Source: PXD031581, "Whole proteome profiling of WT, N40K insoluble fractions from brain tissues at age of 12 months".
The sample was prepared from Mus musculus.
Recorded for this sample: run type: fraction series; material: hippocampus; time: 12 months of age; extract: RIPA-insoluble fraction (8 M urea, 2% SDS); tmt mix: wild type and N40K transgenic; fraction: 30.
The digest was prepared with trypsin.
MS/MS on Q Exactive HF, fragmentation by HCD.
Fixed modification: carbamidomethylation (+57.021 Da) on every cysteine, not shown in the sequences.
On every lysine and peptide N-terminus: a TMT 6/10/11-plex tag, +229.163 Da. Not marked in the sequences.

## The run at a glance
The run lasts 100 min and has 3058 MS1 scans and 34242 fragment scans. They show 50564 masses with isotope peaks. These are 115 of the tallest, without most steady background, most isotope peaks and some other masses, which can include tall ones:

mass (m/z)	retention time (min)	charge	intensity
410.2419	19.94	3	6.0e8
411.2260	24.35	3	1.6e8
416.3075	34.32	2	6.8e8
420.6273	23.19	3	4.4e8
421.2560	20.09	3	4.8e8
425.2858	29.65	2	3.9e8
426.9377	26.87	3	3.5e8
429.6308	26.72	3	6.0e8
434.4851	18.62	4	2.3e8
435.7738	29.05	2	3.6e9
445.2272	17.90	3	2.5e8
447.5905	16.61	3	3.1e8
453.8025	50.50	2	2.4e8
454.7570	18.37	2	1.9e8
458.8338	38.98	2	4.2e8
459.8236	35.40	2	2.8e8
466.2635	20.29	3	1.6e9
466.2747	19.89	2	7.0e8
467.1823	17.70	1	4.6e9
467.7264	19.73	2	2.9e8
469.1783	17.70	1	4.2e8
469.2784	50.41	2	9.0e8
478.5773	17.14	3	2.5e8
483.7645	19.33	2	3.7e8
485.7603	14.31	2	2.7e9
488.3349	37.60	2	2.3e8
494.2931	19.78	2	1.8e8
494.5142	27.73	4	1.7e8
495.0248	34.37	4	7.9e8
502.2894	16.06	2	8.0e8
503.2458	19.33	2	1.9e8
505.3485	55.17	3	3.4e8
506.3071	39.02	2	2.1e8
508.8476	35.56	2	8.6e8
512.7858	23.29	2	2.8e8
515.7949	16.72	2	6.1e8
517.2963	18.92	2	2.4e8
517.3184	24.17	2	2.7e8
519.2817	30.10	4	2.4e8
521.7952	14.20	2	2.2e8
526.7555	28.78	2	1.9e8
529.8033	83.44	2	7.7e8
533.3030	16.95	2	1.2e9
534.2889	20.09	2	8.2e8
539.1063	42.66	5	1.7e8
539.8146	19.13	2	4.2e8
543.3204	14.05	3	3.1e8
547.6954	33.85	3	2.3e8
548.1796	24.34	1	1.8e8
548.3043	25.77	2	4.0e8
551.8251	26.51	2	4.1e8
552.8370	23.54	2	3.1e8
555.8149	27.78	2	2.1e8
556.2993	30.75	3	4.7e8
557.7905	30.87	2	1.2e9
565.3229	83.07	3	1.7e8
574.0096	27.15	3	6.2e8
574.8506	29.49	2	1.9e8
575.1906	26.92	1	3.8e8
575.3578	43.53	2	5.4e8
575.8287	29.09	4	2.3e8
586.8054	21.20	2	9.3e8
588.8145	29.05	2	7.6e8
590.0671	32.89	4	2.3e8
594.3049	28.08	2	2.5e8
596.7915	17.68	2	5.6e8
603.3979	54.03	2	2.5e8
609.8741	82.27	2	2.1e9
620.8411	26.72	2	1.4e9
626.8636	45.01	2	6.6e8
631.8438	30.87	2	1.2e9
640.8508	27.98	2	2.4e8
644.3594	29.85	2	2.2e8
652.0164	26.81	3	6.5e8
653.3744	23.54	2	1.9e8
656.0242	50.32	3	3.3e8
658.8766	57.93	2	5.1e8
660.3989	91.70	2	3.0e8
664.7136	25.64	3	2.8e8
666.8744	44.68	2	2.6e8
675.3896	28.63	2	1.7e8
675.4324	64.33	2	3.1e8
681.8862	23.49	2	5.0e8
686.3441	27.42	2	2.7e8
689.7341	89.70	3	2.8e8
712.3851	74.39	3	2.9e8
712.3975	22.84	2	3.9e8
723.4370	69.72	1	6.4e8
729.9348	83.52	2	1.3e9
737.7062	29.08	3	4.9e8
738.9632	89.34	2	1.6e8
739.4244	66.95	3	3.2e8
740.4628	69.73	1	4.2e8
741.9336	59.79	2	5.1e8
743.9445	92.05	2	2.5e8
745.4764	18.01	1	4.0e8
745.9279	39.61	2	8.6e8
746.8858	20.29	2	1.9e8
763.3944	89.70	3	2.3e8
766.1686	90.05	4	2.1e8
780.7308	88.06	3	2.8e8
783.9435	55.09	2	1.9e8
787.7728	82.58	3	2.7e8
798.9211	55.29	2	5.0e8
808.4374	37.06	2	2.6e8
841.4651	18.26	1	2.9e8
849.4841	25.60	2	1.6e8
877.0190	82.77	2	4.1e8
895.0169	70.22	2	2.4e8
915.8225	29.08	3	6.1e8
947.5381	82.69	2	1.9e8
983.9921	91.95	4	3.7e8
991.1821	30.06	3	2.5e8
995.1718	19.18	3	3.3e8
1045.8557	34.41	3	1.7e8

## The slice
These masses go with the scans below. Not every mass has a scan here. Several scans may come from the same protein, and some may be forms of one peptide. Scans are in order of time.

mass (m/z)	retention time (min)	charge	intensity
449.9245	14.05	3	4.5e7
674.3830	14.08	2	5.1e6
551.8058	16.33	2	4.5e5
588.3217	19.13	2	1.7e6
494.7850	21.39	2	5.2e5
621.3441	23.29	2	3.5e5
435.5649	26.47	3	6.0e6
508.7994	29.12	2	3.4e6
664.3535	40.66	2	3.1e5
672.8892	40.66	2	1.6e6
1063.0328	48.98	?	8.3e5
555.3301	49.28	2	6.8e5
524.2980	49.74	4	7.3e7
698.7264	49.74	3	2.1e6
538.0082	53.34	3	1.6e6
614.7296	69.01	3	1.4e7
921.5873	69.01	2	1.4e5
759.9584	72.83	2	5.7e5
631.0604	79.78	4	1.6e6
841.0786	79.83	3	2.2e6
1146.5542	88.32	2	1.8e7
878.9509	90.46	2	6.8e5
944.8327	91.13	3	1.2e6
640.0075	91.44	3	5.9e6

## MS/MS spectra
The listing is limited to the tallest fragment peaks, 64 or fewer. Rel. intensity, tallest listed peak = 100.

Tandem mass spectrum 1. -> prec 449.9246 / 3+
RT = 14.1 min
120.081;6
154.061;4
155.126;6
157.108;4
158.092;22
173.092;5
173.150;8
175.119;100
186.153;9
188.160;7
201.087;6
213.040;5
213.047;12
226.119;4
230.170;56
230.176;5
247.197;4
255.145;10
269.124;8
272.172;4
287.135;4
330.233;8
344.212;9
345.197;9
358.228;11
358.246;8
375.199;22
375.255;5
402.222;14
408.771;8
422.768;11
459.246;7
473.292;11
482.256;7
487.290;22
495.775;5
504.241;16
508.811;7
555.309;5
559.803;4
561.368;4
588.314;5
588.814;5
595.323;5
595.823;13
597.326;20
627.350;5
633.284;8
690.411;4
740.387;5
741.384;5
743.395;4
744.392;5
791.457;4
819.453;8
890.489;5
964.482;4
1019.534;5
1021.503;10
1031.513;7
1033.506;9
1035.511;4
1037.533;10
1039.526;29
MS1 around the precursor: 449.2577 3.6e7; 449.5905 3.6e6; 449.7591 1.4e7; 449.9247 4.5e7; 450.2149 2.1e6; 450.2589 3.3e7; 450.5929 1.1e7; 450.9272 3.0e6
Interpreted peaks: y1-H2O+ 157.108, y1-NH3+ 158.092, y1+ 175.119, cleaved tag 230.170, y2-NH3+ 287.135, a1+ 330.233, b1+ 358.228, b2++ 358.246, y3+ 375.199, b3++ 422.768, b4++ 487.290, y6++ 495.775, y4+ 504.241, y5+ 633.284
Proposed peptides:
1. QKEEAER (0.95)

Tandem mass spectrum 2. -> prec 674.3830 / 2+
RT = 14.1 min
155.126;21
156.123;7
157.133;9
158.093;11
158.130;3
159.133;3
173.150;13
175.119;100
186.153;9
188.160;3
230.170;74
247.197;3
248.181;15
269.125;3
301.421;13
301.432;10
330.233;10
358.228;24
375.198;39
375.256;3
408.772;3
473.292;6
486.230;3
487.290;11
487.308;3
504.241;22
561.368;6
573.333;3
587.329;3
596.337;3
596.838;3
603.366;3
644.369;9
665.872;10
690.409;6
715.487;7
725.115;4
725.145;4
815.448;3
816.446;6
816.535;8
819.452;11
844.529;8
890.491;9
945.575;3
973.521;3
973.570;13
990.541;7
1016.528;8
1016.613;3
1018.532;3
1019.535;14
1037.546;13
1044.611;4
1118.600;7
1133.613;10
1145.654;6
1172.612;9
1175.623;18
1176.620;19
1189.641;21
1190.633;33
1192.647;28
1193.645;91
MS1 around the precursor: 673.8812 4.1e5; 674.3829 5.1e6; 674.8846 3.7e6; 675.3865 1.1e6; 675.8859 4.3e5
Same neutral mass as scan 1, in a different charge state and at about the same time. The peaks in common include scan 1's b1+, b4++, y1+, y3+ and y4+.
Interpreted peaks: y1-NH3+ 158.093, y1+ 175.119, cleaved tag 230.170, a1+ 330.233, b1+ 358.228, y3+ 375.198, y4-H2O+ 486.230, b4++ 487.290, y4+ 504.241, b6++ 587.329, prec-NH3++ 665.872, b2+ 715.487, a3+ 816.535, b3+ 844.529, a4+ 945.575, y6-NH3+ 973.521, b4+ 973.570, y6+ 990.541, a5+ 1016.613, b5+ 1044.611
Proposed peptides:
1. QKEEAER (0.98)

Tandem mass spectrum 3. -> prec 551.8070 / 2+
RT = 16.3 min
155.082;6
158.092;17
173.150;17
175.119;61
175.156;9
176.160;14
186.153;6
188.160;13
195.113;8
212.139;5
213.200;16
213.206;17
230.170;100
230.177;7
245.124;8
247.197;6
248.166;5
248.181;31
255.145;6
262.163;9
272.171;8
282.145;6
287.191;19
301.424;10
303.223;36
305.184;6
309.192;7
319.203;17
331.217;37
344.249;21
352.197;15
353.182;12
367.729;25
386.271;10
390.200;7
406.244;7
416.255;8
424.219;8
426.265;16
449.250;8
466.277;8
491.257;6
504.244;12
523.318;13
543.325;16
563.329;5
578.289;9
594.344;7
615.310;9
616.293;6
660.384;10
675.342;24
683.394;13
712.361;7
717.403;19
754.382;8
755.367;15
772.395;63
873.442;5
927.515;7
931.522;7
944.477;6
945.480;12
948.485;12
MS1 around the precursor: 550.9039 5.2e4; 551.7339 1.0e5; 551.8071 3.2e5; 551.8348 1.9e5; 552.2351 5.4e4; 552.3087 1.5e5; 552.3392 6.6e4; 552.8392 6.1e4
Interpreted peaks: y1-NH3+ 158.092, y1+ 175.119, cleaved tag 230.170, y2-NH3+ 245.124, internal-PPS 282.145, a1+ 303.223, b1+ 331.217, internal-PPSA 353.182, internal-PPSAA 424.219, y5+ 491.257, y6+ 578.289, b4-H2O+ 594.344, y7+ 675.342, b5+ 683.394, y8-H2O+ 754.382, y8-NH3+ 755.367, y8+ 772.395
Proposed peptides:
1. TPPSAASSR (0.99)

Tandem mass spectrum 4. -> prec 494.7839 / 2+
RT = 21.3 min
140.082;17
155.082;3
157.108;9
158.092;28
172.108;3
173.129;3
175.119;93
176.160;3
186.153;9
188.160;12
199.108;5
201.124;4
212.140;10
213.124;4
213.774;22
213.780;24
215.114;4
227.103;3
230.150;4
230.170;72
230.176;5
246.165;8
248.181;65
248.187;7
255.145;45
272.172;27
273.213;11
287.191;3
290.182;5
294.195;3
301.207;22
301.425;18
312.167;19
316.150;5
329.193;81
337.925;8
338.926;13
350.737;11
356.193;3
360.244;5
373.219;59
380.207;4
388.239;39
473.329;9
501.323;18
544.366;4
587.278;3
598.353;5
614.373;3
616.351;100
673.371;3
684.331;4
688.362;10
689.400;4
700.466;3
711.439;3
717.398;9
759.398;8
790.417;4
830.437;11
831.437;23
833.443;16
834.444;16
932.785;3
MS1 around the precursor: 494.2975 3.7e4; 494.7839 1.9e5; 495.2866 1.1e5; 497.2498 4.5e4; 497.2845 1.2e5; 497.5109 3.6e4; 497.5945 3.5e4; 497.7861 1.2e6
Interpreted peaks: y1-H2O+ 157.108, y1-NH3+ 158.092, internal-SI-CO 173.129, y1+ 175.119, internal-TP 199.108, internal-SI 201.124, cleaved tag 230.170, y2-NH3+ 255.145, y2+ 272.172, a1+ 273.213, b1+ 301.207, internal-SID 316.150, y3-NH3+ 356.193, a2+ 360.244, y3+ 373.219, b2+ 388.239, a3+ 473.329, b3+ 501.323, b4+ 616.351, y6+ 688.362, a5+ 689.400, b5+ 717.398
Proposed peptides:
1. ASIDTPR (0.99)

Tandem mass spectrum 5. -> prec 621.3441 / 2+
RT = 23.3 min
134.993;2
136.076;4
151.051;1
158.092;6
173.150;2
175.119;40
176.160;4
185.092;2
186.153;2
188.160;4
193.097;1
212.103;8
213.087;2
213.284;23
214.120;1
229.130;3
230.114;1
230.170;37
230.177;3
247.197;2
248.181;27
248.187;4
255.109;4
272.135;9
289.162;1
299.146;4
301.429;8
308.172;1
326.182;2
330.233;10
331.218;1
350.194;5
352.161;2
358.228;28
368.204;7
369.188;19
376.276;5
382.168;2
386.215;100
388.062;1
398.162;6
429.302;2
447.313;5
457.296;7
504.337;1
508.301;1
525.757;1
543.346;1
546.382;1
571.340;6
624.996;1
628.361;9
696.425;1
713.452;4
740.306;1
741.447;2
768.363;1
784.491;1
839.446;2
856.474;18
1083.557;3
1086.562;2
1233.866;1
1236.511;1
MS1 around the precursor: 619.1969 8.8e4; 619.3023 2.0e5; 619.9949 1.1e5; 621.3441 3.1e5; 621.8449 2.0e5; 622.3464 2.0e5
Interpreted peaks: y1-NH3+ 158.092, y1+ 175.119, internal-DP-CO 185.092, internal-PN 212.103, internal-DP 213.087, internal-VN 214.120, cleaved tag 230.170, y2-NH3+ 272.135, y2+ 289.162, a1+ 330.233, b1+ 358.228, y3-H2O+ 368.204, y3-NH3+ 369.188, y3+ 386.215, a2+ 429.302, b2+ 457.296, a3+ 543.346, b3+ 571.340, b4+ 628.361, a5+ 713.452, b5+ 741.447, y7-NH3+ 768.363, b6-NH3+ 839.446, b6+ 856.474
Proposed peptides:
1. QVNGIDPNR (0.99)

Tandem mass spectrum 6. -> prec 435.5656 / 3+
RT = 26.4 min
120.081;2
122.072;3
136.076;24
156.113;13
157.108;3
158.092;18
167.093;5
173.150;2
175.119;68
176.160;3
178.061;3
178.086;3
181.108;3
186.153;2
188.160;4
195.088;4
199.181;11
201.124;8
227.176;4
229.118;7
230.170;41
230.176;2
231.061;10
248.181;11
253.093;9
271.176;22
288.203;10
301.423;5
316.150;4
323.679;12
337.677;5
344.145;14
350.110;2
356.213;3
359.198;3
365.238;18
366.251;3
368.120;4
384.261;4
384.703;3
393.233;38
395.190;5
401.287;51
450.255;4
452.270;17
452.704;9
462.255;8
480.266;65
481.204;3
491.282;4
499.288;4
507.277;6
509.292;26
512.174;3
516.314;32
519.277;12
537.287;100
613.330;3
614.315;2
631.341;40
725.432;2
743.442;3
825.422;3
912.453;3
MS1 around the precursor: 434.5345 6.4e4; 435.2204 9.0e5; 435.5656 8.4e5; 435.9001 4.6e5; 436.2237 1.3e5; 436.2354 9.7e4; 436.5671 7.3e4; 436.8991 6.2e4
Interpreted peaks: Imm-Y 136.076, y1-H2O+ 157.108, y1-NH3+ 158.092, internal-GH-CO 167.093, y1+ 175.119, internal-GH 195.088, internal-LI-CO 199.181, internal-DL-CO 201.124, internal-LI 227.176, internal-DL 229.118, cleaved tag 230.170, internal-DD 231.061, internal-HD 253.093, y2-NH3+ 271.176, y2+ 288.203, b4++ 337.677, internal-DDL 344.145, a1+ 365.238, internal-HDD 368.120, y3-NH3+ 384.261, y6++ 384.703, b1+ 393.233, b5++ 395.190, y3+ 401.287, a2+ 452.270, b6++ 452.704, b2-H2O+ 462.255, b2+ 480.266, internal-HDDL 481.204, y4-NH3+ 499.288, a3+ 509.292, y4+ 516.314, b3-H2O+ 519.277, b3+ 537.287, y5-H2O+ 613.330, y5-NH3+ 614.315, y5+ 631.341, y7+ 825.422, y8+ 912.453
Proposed peptides:
1. YSGHDDLIR (0.99)

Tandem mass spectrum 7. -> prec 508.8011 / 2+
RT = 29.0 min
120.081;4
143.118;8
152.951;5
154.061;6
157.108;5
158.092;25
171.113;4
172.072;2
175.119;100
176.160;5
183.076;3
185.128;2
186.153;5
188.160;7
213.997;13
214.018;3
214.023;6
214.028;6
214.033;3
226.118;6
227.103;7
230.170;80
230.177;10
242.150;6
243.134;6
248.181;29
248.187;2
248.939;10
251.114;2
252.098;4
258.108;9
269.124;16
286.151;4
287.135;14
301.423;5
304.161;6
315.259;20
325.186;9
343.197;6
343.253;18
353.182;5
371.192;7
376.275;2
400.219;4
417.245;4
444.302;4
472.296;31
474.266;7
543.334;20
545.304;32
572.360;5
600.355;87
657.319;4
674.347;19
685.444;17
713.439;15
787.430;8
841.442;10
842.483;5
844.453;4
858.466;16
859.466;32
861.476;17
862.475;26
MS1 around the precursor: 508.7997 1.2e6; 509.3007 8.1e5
Interpreted peaks: internal-GI-CO 143.118, y1-H2O+ 157.108, y1-NH3+ 158.092, internal-GI 171.113, y1+ 175.119, cleaved tag 230.170, internal-AGI 242.150, internal-IE 243.134, internal-EAG 258.108, y2-H2O+ 286.151, y2-NH3+ 287.135, y2+ 304.161, a1+ 315.259, b1+ 343.253, internal-EAGI 371.192, y3-NH3+ 400.219, y3+ 417.245, a2+ 444.302, b2+ 472.296, y4+ 474.266, b3+ 543.334, y5+ 545.304, a4+ 572.360, b4+ 600.355, y6-NH3+ 657.319, y6+ 674.347, a5+ 685.444, b5+ 713.439, b6+ 842.483
Proposed peptides:
1. IEAGIER (0.99)

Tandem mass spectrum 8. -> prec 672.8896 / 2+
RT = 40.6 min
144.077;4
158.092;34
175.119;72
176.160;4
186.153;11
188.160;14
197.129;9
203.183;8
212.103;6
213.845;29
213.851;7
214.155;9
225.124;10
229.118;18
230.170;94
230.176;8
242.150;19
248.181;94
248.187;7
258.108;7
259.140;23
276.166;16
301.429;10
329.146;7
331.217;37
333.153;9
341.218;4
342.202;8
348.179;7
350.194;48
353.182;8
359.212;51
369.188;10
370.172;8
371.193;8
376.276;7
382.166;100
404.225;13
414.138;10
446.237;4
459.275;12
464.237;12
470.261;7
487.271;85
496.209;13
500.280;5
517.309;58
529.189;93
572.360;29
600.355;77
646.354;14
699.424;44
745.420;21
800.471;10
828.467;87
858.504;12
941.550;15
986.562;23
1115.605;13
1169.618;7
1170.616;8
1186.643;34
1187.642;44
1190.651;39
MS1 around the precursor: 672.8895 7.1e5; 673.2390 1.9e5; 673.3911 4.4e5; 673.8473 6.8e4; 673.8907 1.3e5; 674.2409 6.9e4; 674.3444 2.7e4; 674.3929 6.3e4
Interpreted peaks: y1-NH3+ 158.092, y1+ 175.119, internal-QI-CO 214.155, internal-VE 229.118, cleaved tag 230.170, internal-QI 242.150, y2-NH3+ 259.140, y2+ 276.166, a1+ 331.217, internal-QIV 341.218, internal-IVE 342.202, internal-ELQ-H2O 353.182, b1+ 359.212, internal-ELQ 371.193, y3+ 404.225, a2+ 459.275, internal-QIVE 470.261, b2+ 487.271, y4-NH3+ 500.280, y4+ 517.309, a3+ 572.360, b3+ 600.355, y5+ 646.354, b4+ 699.424, y6+ 745.420, a5+ 800.471, b5+ 828.467, y7+ 858.504, b6+ 941.550, y8+ 986.562
Proposed peptides:
1. EQIVELQTR (0.99)

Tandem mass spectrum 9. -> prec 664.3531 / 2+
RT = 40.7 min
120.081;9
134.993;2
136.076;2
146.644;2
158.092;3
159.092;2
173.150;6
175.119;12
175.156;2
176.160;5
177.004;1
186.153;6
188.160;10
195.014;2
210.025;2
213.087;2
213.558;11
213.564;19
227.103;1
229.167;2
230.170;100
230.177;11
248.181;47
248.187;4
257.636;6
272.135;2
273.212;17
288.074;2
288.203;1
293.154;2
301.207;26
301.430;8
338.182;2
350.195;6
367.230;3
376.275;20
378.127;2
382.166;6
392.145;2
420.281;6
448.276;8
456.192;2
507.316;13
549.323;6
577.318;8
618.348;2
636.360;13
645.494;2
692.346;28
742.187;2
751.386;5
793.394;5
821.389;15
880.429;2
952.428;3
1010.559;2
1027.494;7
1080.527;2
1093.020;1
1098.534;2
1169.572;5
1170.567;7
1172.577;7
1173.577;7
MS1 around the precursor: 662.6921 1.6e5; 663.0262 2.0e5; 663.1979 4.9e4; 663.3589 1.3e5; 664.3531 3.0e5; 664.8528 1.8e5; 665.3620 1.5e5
Interpreted peaks: Imm-F 120.081, cleaved tag 230.170, a1+ 273.212, b1+ 301.207, y1+ 376.275, internal-FED 392.145, a2+ 420.281, b2+ 448.276, y2+ 507.316, a3+ 549.323, b3+ 577.318, y3-H2O+ 618.348, y3+ 636.360, b4+ 692.346, y4+ 751.386, a5+ 793.394, b5+ 821.389, y5+ 880.429, b6+ 952.428, y6+ 1027.494
Proposed peptides:
1. AFEDEMK (0.99)

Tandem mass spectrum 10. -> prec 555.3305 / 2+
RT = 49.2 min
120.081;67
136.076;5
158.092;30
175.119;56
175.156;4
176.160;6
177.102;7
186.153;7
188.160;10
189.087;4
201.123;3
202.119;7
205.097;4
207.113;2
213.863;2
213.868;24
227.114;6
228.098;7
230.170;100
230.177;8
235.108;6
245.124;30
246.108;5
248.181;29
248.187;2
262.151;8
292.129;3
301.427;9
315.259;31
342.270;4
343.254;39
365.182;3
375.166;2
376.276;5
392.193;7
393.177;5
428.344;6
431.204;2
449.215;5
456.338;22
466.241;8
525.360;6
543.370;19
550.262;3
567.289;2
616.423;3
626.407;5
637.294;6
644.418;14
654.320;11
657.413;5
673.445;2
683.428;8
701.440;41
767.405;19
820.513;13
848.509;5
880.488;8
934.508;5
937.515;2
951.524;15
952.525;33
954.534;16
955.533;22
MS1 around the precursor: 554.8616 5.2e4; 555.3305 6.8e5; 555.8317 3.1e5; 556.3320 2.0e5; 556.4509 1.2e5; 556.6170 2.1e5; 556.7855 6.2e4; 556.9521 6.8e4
Interpreted peaks: Imm-F 120.081, y1-NH3+ 158.092, y1+ 175.119, internal-GF-CO 177.102, internal-ST 189.087, internal-LS 201.123, internal-GF 205.097, internal-FS-CO 207.113, internal-STG-H2O 228.098, cleaved tag 230.170, internal-FS 235.108, y2-NH3+ 245.124, internal-STG 246.108, y2+ 262.151, internal-GFS 292.129, a1+ 315.259, b1+ 343.254, y3-NH3+ 392.193, internal-STGF 393.177, a2+ 428.344, y4-NH3+ 449.215, b2+ 456.338, y4+ 466.241, b3-H2O+ 525.360, b3+ 543.370, y5-NH3+ 550.262, y5+ 567.289, a4+ 616.423, b4-H2O+ 626.407, y6-NH3+ 637.294, b4+ 644.418, y6+ 654.320, a5+ 673.445, b5-H2O+ 683.428, b5+ 701.440, y7+ 767.405, a6+ 820.513, b6+ 848.509
Proposed peptides:
1. LLSTGFSR (0.99)

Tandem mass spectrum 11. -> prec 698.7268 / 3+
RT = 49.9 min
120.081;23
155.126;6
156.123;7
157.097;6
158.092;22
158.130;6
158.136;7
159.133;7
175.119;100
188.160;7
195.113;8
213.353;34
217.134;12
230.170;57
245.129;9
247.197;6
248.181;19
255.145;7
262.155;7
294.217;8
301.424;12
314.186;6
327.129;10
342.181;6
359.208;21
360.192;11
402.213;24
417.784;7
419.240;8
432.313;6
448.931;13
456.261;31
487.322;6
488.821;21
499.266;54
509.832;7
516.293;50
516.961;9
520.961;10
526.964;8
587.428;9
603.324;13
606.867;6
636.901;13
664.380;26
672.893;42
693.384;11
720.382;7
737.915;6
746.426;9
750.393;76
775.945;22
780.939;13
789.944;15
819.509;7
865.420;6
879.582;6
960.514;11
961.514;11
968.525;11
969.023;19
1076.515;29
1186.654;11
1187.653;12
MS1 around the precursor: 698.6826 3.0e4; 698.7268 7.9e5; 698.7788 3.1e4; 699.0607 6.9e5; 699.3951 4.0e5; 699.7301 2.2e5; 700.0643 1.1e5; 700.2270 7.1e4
Interpreted peaks: Imm-F 120.081, y1-NH3+ 158.092, y1+ 175.119, internal-PP 195.113, internal-PF-CO 217.134, cleaved tag 230.170, internal-PF 245.129, b1++ 294.217, internal-PND 327.129, internal-PPF 342.181, y3-NH3+ 402.213, y3+ 419.240, y4-NH3+ 499.266, b4++ 509.832, y4+ 516.293, b1+ 587.428, y5+ 603.324, b6-NH3++ 606.867, b7-NH3++ 664.380, b7++ 672.893, b8-NH3++ 737.915, b8++ 746.426, y6+ 750.393, b9-H2O++ 780.939, b9++ 789.944, y7+ 865.420, y9+ 1076.515
Proposed peptides:
1. KFQRPNDFSPPFR (0.99)

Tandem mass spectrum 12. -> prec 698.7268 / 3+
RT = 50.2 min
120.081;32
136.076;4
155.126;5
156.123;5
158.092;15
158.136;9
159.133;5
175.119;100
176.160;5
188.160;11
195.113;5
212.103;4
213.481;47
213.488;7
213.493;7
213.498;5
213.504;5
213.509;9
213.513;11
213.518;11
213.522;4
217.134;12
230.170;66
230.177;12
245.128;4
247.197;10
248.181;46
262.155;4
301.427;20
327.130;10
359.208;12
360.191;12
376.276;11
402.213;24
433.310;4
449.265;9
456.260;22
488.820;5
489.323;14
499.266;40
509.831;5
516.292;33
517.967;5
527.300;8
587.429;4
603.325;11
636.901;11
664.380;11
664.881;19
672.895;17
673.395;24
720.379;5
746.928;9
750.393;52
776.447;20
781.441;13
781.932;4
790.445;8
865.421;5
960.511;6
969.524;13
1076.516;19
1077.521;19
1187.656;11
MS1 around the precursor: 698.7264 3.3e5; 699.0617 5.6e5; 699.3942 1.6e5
The same precursor as scan 11 and at about the same time. The peaks in common include that scan's b4++, b7++, y1+, y4+, y5+, y6+, y7+ and y9+.
Interpreted peaks: Imm-F 120.081, y1-NH3+ 158.092, y1+ 175.119, cleaved tag 230.170, internal-PND 327.130, y3-NH3+ 402.213, y4-NH3+ 499.266, b4++ 509.831, y4+ 516.292, b1+ 587.429, y5+ 603.325, b7-NH3++ 664.380, b7++ 672.895, b7++ iso1 673.395, y6+ 750.393, y7+ 865.421, y9+ 1076.516, y9+ iso1 1077.521
Proposed peptides:
1. KFQRPNDFSPPFR (0.99)

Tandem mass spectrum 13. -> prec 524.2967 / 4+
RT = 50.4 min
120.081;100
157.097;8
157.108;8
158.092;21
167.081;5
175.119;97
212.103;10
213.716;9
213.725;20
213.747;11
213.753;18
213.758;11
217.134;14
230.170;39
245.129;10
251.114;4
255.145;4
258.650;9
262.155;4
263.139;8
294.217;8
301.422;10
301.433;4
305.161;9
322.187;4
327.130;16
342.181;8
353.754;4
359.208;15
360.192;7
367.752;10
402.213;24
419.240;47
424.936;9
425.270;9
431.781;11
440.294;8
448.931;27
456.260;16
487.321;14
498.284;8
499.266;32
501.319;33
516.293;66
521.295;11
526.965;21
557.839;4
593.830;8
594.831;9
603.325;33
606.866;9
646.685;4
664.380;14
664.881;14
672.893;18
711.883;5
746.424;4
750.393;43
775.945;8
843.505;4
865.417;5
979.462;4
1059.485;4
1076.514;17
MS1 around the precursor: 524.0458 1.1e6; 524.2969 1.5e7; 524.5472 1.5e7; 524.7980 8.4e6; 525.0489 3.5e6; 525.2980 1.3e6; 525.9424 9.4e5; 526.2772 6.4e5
Same neutral mass as scan 11, in a different charge state and at about the same time. The peaks in common include scan 11's b8++, y1+, y3+, y4+, y5+, y6+, y7+ and y9+.
Interpreted peaks: Imm-F 120.081, y1-H2O+ 157.108, y1-NH3+ 158.092, y1+ 175.119, internal-PN 212.103, internal-PF-CO 217.134, cleaved tag 230.170, internal-PF 245.129, y4++ 258.650, b1++ 294.217, y2-NH3+ 305.161, y2+ 322.187, internal-PND 327.130, internal-PPF 342.181, b2++ 367.752, y3-NH3+ 402.213, y3+ 419.240, b3++ 431.781, b7+++ 448.931, y4-H2O+ 498.284, y4-NH3+ 499.266, b4-NH3++ 501.319, y4+ 516.293, b9+++ 526.965, y5+ 603.325, b6-NH3++ 606.866, b7-NH3++ 664.380, b7-NH3++ iso1 664.881, b7++ 672.893, b8++ 746.424, y6+ 750.393, y7+ 865.417, y8+ 979.462, y9-NH3+ 1059.485, y9+ 1076.514
Proposed peptides:
1. KFQRPNDFSPPFR (0.99)

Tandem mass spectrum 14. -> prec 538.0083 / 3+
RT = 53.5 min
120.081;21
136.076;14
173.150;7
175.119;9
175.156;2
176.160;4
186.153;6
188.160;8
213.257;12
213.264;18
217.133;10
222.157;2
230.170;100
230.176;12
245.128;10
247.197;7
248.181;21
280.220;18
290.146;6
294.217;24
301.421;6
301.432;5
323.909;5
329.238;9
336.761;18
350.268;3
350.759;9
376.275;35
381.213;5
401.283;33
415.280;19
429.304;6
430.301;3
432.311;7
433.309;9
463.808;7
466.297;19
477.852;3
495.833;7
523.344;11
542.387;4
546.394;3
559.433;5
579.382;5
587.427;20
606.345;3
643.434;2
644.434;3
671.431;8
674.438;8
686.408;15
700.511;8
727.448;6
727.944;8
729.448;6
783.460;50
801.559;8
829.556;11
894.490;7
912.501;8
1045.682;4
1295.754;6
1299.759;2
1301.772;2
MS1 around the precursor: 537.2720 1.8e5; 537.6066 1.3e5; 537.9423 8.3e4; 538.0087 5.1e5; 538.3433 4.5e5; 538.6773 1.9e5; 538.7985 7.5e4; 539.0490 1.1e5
Interpreted peaks: Imm-F 120.081, Imm-Y 136.076, cleaved tag 230.170, b1++ 294.217, b2++ 350.759, y1+ 376.275, b3++ 415.280, b4++ 463.808, a1+ 559.433, b1+ 587.427, y3+ 686.408, b2+ 700.511, y4+ 783.460, a3+ 801.559, b3+ 829.556, y5-H2O+ 894.490, y5+ 912.501
Proposed peptides:
1. KIEPFYK (0.95)

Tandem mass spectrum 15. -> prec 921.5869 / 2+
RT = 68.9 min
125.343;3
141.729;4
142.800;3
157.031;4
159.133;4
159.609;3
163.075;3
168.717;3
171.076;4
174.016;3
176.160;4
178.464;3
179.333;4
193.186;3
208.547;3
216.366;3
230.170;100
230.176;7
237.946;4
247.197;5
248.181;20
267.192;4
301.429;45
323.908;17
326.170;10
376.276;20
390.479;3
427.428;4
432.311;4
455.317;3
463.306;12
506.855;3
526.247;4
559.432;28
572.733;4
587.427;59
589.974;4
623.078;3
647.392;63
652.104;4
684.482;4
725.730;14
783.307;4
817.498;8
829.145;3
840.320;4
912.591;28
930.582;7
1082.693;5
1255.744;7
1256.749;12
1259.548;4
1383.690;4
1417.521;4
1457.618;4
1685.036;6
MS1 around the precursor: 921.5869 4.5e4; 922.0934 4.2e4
Interpreted peaks: cleaved tag 230.170, internal-PLD 326.170, y1+ 376.276, y2+ 463.306, a1+ 559.432, b1+ 587.427, y4+ 647.392, b2+ 684.482, y6+ 817.498, b4+ 912.591, y7+ 930.582, b6+ 1082.693, y10+ 1255.744
Proposed peptides:
1. KPLDIGLPSSK (0.99)

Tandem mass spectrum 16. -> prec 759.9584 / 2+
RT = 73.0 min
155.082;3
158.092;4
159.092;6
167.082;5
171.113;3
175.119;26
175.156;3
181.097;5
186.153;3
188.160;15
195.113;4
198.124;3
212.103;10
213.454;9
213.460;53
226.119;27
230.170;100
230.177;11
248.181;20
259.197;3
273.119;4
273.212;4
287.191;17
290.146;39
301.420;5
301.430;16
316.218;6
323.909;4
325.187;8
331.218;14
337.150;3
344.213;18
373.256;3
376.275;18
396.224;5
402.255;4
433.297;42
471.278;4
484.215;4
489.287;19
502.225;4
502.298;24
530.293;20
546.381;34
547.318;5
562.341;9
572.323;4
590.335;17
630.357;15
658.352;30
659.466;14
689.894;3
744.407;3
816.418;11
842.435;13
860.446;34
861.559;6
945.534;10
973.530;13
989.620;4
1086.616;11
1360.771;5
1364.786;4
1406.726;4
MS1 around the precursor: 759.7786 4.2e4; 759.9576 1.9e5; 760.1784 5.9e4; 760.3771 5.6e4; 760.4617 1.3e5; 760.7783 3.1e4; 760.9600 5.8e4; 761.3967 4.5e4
Interpreted peaks: Imm-W 159.092, cleaved tag 230.170, a1+ 259.197, b1+ 287.191, a2+ 316.218, b2+ 344.213, y1+ 376.275, y2+ 433.297, a3+ 502.298, b3+ 530.293, y3+ 546.381, a4+ 630.357, b4+ 658.352, y4+ 659.466, b6-H2O+ 842.435, b6+ 860.446, y6+ 861.559, a7+ 945.534, b7+ 973.530, y7+ 989.620, b8+ 1086.616
Proposed peptides:
1. GGWQTTILGK (0.99)

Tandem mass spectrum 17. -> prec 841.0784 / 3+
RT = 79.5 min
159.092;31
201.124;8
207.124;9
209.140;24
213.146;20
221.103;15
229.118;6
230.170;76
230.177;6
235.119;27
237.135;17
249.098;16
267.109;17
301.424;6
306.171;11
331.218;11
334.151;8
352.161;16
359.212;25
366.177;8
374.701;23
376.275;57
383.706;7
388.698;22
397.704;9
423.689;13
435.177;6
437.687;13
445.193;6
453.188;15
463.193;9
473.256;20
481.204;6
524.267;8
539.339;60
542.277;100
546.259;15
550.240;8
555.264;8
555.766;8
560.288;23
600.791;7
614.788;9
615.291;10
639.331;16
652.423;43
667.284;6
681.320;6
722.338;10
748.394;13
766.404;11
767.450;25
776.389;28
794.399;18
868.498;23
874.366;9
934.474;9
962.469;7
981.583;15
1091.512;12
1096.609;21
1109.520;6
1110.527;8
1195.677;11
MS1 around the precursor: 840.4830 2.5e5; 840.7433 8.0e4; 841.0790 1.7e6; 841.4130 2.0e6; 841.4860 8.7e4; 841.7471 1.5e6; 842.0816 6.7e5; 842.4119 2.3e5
Interpreted peaks: nothing assigned
Proposed peptides: no peptide assigned

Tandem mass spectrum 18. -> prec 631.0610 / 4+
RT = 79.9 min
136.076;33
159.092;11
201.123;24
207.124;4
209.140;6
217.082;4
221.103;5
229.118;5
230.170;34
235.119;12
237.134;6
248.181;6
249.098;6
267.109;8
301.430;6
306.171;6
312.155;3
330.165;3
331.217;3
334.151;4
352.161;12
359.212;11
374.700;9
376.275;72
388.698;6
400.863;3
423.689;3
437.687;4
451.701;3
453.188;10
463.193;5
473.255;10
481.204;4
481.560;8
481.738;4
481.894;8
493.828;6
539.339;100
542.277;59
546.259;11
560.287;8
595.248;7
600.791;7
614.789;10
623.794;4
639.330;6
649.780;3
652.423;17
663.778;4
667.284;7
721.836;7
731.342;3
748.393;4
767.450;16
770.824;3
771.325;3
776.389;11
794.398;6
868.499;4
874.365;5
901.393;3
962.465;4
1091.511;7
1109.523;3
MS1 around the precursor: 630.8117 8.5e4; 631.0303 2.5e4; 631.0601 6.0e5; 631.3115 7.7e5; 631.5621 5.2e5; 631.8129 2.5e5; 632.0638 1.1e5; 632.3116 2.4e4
Interpreted peaks: Imm-Y 136.076, Imm-W 159.092, internal-DL-CO 201.123, internal-PH-CO 207.124, internal-HV-CO 209.140, internal-TD 217.082, internal-DL 229.118, cleaved tag 230.170, internal-PH 235.119, internal-HV 237.134, internal-EH-H2O 249.098, internal-EH 267.109, internal-DLT-H2O 312.155, internal-DLT 330.165, a1+ 331.217, internal-HVD 352.161, b1+ 359.212, y1+ 376.275, b5-H3PO4++ 388.698, b5++ 437.687, internal-HWE 453.188, b2+ 473.255, internal-EHVD 481.204, b6-H3PO4++ 481.738, y2+ 539.339, b3-H3PO4+ 542.277, b7-H3PO4++ 546.259, b7++ 595.248, b8-H3PO4++ 614.789, b4-H3PO4+ 639.330, y3+ 652.423, b8++ 663.778, b10-H3PO4++ 721.836, y4+ 767.450, b10++ 770.824, b10++ iso1 771.325, b5-H3PO4+ 776.389, y5+ 868.499, b5+ 874.365, b6-H3PO4+ 962.465, b7-H3PO4+ 1091.511
Proposed peptides:
1. ENS(ph)PHWEHVDLTDIYK (0.95)

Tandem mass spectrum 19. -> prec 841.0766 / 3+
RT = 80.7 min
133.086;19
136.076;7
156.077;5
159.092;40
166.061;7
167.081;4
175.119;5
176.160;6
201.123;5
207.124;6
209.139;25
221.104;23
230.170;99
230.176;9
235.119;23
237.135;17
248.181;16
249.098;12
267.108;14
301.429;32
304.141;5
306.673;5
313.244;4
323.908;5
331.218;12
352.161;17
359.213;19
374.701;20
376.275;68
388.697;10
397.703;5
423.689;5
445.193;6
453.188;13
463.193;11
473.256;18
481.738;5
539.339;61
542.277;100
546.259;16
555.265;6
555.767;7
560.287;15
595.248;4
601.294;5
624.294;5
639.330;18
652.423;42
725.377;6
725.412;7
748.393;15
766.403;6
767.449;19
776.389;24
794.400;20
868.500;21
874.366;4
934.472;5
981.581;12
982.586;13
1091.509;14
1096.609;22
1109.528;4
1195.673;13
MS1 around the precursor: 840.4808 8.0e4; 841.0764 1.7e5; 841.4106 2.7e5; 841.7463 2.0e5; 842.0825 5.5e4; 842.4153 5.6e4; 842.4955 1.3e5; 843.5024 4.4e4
Interpreted peaks: nothing assigned
Proposed peptides: no confident match

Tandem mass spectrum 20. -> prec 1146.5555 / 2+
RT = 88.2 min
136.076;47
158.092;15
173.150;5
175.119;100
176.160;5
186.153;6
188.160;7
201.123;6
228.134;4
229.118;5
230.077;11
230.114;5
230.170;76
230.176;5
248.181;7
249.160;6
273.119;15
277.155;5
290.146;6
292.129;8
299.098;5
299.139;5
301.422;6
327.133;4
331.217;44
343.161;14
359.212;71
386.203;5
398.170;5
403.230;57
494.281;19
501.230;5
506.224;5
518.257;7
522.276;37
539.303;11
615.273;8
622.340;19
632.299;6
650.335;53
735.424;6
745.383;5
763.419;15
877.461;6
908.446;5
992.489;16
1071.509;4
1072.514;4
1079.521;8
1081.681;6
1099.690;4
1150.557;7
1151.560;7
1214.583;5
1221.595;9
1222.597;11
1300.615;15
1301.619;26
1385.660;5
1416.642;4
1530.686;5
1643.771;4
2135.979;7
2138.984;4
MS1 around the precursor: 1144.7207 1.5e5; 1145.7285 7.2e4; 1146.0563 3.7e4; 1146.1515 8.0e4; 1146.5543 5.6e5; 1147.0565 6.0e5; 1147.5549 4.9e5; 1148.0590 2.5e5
Interpreted peaks: Imm-Y 136.076, y1-NH3+ 158.092, y1+ 175.119, internal-DL-CO 201.123, internal-LN 228.134, internal-DL 229.118, internal-ND 230.077, internal-SAA 230.114, cleaved tag 230.170, internal-YL-CO 249.160, y2-NH3+ 273.119, internal-YL 277.155, y2+ 290.146, internal-YQ 292.129, internal-YY-CO 299.139, internal-YY 327.133, a1+ 331.217, internal-LND 343.161, b1+ 359.212, y3-NH3+ 386.203, internal-AYY 398.170, y3+ 403.230, a2+ 494.281, y4-NH3+ 501.230, internal-YLND 506.224, y4+ 518.257, b2+ 522.276, y5-NH3+ 615.273, a3+ 622.340, y5+ 632.299, b3+ 650.335, a4+ 735.424, y6+ 745.383, b4+ 763.419, b5+ 877.461, y7+ 908.446, b6+ 992.489, y8+ 1071.509, y8+ iso1 1072.514, b7+ 1079.521, b8+ 1150.557, b8+ iso1 1151.560, b9+ 1221.595, b9+ iso1 1222.597, y11+ 1300.615, b11-NH3+ 1530.686, b12-NH3+ 1643.771
Proposed peptides:
1. EYQLNDSAAYYLNDLDR (0.99)

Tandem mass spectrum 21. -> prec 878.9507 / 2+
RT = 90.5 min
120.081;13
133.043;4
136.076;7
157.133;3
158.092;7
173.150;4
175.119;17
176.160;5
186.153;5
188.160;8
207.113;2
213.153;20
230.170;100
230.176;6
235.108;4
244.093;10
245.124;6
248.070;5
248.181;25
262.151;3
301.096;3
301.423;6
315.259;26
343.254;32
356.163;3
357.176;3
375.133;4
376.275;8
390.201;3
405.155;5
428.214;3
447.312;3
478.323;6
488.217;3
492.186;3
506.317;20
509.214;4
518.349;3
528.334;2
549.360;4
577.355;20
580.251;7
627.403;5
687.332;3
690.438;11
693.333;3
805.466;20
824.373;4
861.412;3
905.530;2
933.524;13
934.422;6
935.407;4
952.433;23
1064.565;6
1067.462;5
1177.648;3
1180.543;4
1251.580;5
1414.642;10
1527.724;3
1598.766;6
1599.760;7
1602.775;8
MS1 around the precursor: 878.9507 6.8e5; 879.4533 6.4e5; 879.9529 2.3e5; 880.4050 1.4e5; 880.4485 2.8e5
Interpreted peaks: Imm-C(cam) 133.043, Imm-Y 136.076, y1-NH3+ 158.092, y1+ 175.119, internal-YA-CO 207.113, cleaved tag 230.170, internal-YA 235.108, internal-DQ 244.093, y2-NH3+ 245.124, internal-SC 248.070, y2+ 262.151, a1+ 315.259, b1+ 343.254, internal-LDQ 357.176, internal-DQM 375.133, y3-NH3+ 405.155, internal-ALDQ 428.214, a2+ 478.323, internal-LDQM 488.217, y4-NH3+ 492.186, b2+ 506.317, y4+ 509.214, a3+ 549.360, b3+ 577.355, y5+ 580.251, b4+ 690.438, y6+ 693.333, b5+ 805.466, y7+ 824.373, a6+ 905.530, b6+ 933.524, y8-H2O+ 934.422, y8-NH3+ 935.407, y8+ 952.433, b7+ 1064.565, y9+ 1067.462, b8+ 1177.648, y10+ 1180.543, y11+ 1251.580, y12+ 1414.642
Proposed peptides:
1. LYALDQMIASCSR (0.99)

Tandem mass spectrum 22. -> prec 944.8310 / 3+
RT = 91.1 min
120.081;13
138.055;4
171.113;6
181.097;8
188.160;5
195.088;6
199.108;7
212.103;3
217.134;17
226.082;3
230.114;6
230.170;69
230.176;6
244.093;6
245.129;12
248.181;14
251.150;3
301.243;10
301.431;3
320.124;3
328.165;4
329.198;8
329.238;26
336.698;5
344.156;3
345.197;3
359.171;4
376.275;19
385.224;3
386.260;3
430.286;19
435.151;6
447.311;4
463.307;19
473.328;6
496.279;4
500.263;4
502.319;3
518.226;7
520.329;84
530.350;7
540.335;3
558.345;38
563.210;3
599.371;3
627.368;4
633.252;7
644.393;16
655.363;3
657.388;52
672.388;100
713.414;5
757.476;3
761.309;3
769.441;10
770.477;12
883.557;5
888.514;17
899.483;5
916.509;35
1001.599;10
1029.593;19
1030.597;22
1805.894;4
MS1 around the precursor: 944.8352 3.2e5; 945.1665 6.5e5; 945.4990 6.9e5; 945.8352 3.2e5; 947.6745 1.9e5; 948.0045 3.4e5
Interpreted peaks: Imm-F 120.081, internal-PT-CO 171.113, internal-PT-H2O 181.097, internal-HG 195.088, internal-PT 199.108, internal-NP 212.103, internal-PF-CO 217.134, internal-TQ 230.114, cleaved tag 230.170, internal-DQ 244.093, internal-PF 245.129, internal-LH 251.150, a1+ 301.243, internal-FGD 320.124, y4++ 329.198, b1+ 329.238, internal-TQN 344.156, internal-NPF 359.171, y1+ 376.275, b2+ 430.286, internal-FGDD 435.151, y2+ 463.307, y3-H2O+ 502.319, internal-PTFGD 518.226, y3+ 520.329, a3+ 530.350, b3-H2O+ 540.335, b3+ 558.345, internal-PTFGDD 633.252, a4+ 644.393, b4-NH3+ 655.363, y4+ 657.388, b4+ 672.388, b5+ 769.441, y5+ 770.477, y6+ 883.557, a6+ 888.514, b6-NH3+ 899.483, b6+ 916.509, a7+ 1001.599, b7+ 1029.593, b7+ iso1 1030.597
Proposed peptides:
1. VTQNPFIPTFGDDQCLLHGSK (0.99)

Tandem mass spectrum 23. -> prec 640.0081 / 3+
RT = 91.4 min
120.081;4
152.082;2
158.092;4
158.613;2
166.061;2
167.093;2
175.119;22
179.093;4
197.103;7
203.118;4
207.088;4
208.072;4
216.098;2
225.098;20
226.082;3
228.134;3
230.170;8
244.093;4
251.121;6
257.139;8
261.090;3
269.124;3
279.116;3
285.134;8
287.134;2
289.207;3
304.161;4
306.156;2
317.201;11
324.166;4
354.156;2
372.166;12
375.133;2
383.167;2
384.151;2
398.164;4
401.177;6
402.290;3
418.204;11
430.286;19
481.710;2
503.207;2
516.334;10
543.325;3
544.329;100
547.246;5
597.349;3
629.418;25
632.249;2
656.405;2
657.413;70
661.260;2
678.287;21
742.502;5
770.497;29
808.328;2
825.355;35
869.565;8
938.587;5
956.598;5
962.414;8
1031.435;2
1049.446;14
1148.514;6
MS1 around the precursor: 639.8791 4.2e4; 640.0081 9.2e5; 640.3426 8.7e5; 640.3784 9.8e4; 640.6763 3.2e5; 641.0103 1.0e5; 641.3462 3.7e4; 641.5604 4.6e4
Interpreted peaks: Imm-F 120.081, y1-NH3+ 158.092, y1+ 175.119, internal-SH-CO 197.103, internal-SH-H2O 207.088, internal-EN-CO 216.098, internal-SH 225.098, internal-EN-H2O 226.082, internal-LN 228.134, cleaved tag 230.170, internal-EN 244.093, internal-FM-CO 251.121, internal-HF-CO 257.139, internal-ME 261.090, internal-FM 279.116, internal-HF 285.134, y2-NH3+ 287.134, a1+ 289.207, y2+ 304.161, internal-VSH-H2O 306.156, b1+ 317.201, internal-VSH 324.166, internal-SHF-H2O 354.156, internal-SHF 372.166, internal-MEN 375.133, y3-NH3+ 401.177, a2+ 402.290, y3+ 418.204, b2+ 430.286, y7++ 481.710, internal-SHFM 503.207, a3+ 516.334, b3+ 544.329, y4+ 547.246, a4+ 629.418, b4+ 657.413, y5-NH3+ 661.260, y5+ 678.287, a5+ 742.502, b5+ 770.497, y6-NH3+ 808.328, y6+ 825.355, b6+ 869.565, b7-H2O+ 938.587, b7+ 956.598, y7+ 962.414, y8-H2O+ 1031.435, y8+ 1049.446, y9+ 1148.514
Proposed peptides:
1. SLNLLVSHFMENER (0.99)

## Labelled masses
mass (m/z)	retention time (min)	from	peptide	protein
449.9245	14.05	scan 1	QKEEAER	Plec
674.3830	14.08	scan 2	QKEEAER	Plec
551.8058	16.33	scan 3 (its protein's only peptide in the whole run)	TPPSAASSR	Nhsl1 (rests on one peptide)
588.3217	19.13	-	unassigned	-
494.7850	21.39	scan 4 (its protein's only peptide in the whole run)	ASIDTPR	Arrdc1 (rests on one peptide)
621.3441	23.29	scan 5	QVNGIDPNR	Stxbp6
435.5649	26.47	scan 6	YSGHDDLIR	Grin2b
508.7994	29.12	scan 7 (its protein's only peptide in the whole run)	IEAGIER	Gng7 (rests on one peptide)
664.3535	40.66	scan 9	AFEDEMK	Bzw2
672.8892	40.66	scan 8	EQIVELQTR	Rb1cc1
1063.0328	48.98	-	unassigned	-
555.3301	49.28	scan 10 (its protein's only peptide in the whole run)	LLSTGFSR	Coro6 (rests on one peptide)
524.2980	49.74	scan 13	KFQRPNDFSPPFR	Grin2b
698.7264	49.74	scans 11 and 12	KFQRPNDFSPPFR	Grin2b
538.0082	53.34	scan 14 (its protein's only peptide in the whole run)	KIEPFYK	Tbl3 (rests on one peptide)
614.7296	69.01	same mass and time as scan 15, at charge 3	KPLDIGLPSSK	Grin2b
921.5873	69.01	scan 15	KPLDIGLPSSK	Grin2b
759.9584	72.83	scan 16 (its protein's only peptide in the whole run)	GGWQTTILGK	Unc80 (rests on one peptide)
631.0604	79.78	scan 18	ENS(ph)PHWEHVDLTDIYK	Grin2b
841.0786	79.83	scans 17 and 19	unassigned	-
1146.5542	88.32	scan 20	EYQLNDSAAYYLNDLDR	Gnai1 (or a close relative)
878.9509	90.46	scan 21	LYALDQMIASCSR	Rb1cc1
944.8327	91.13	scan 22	VTQNPFIPTFGDDQCLLHGSK	Grin2b
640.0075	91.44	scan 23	SLNLLVSHFMENER	Ngef

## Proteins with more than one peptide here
- Scans 6, 11, 12, 13, 15, 18 and 22: 5 peptides of Glutamate receptor ionotropic, NMDA 2B (Grin2b, Q01097). These scans cover residues 670-682, 1021-1031, 1049-1057, 1141-1156 and 1380-1400 of its 1482 residues.
- Scans 8 and 21: 2 peptides of RB1-inducible coiled-coil protein 1 (Rb1cc1, Q9ESK9). These scans cover residues 368-380 and 1170-1178 of its 1588 residues.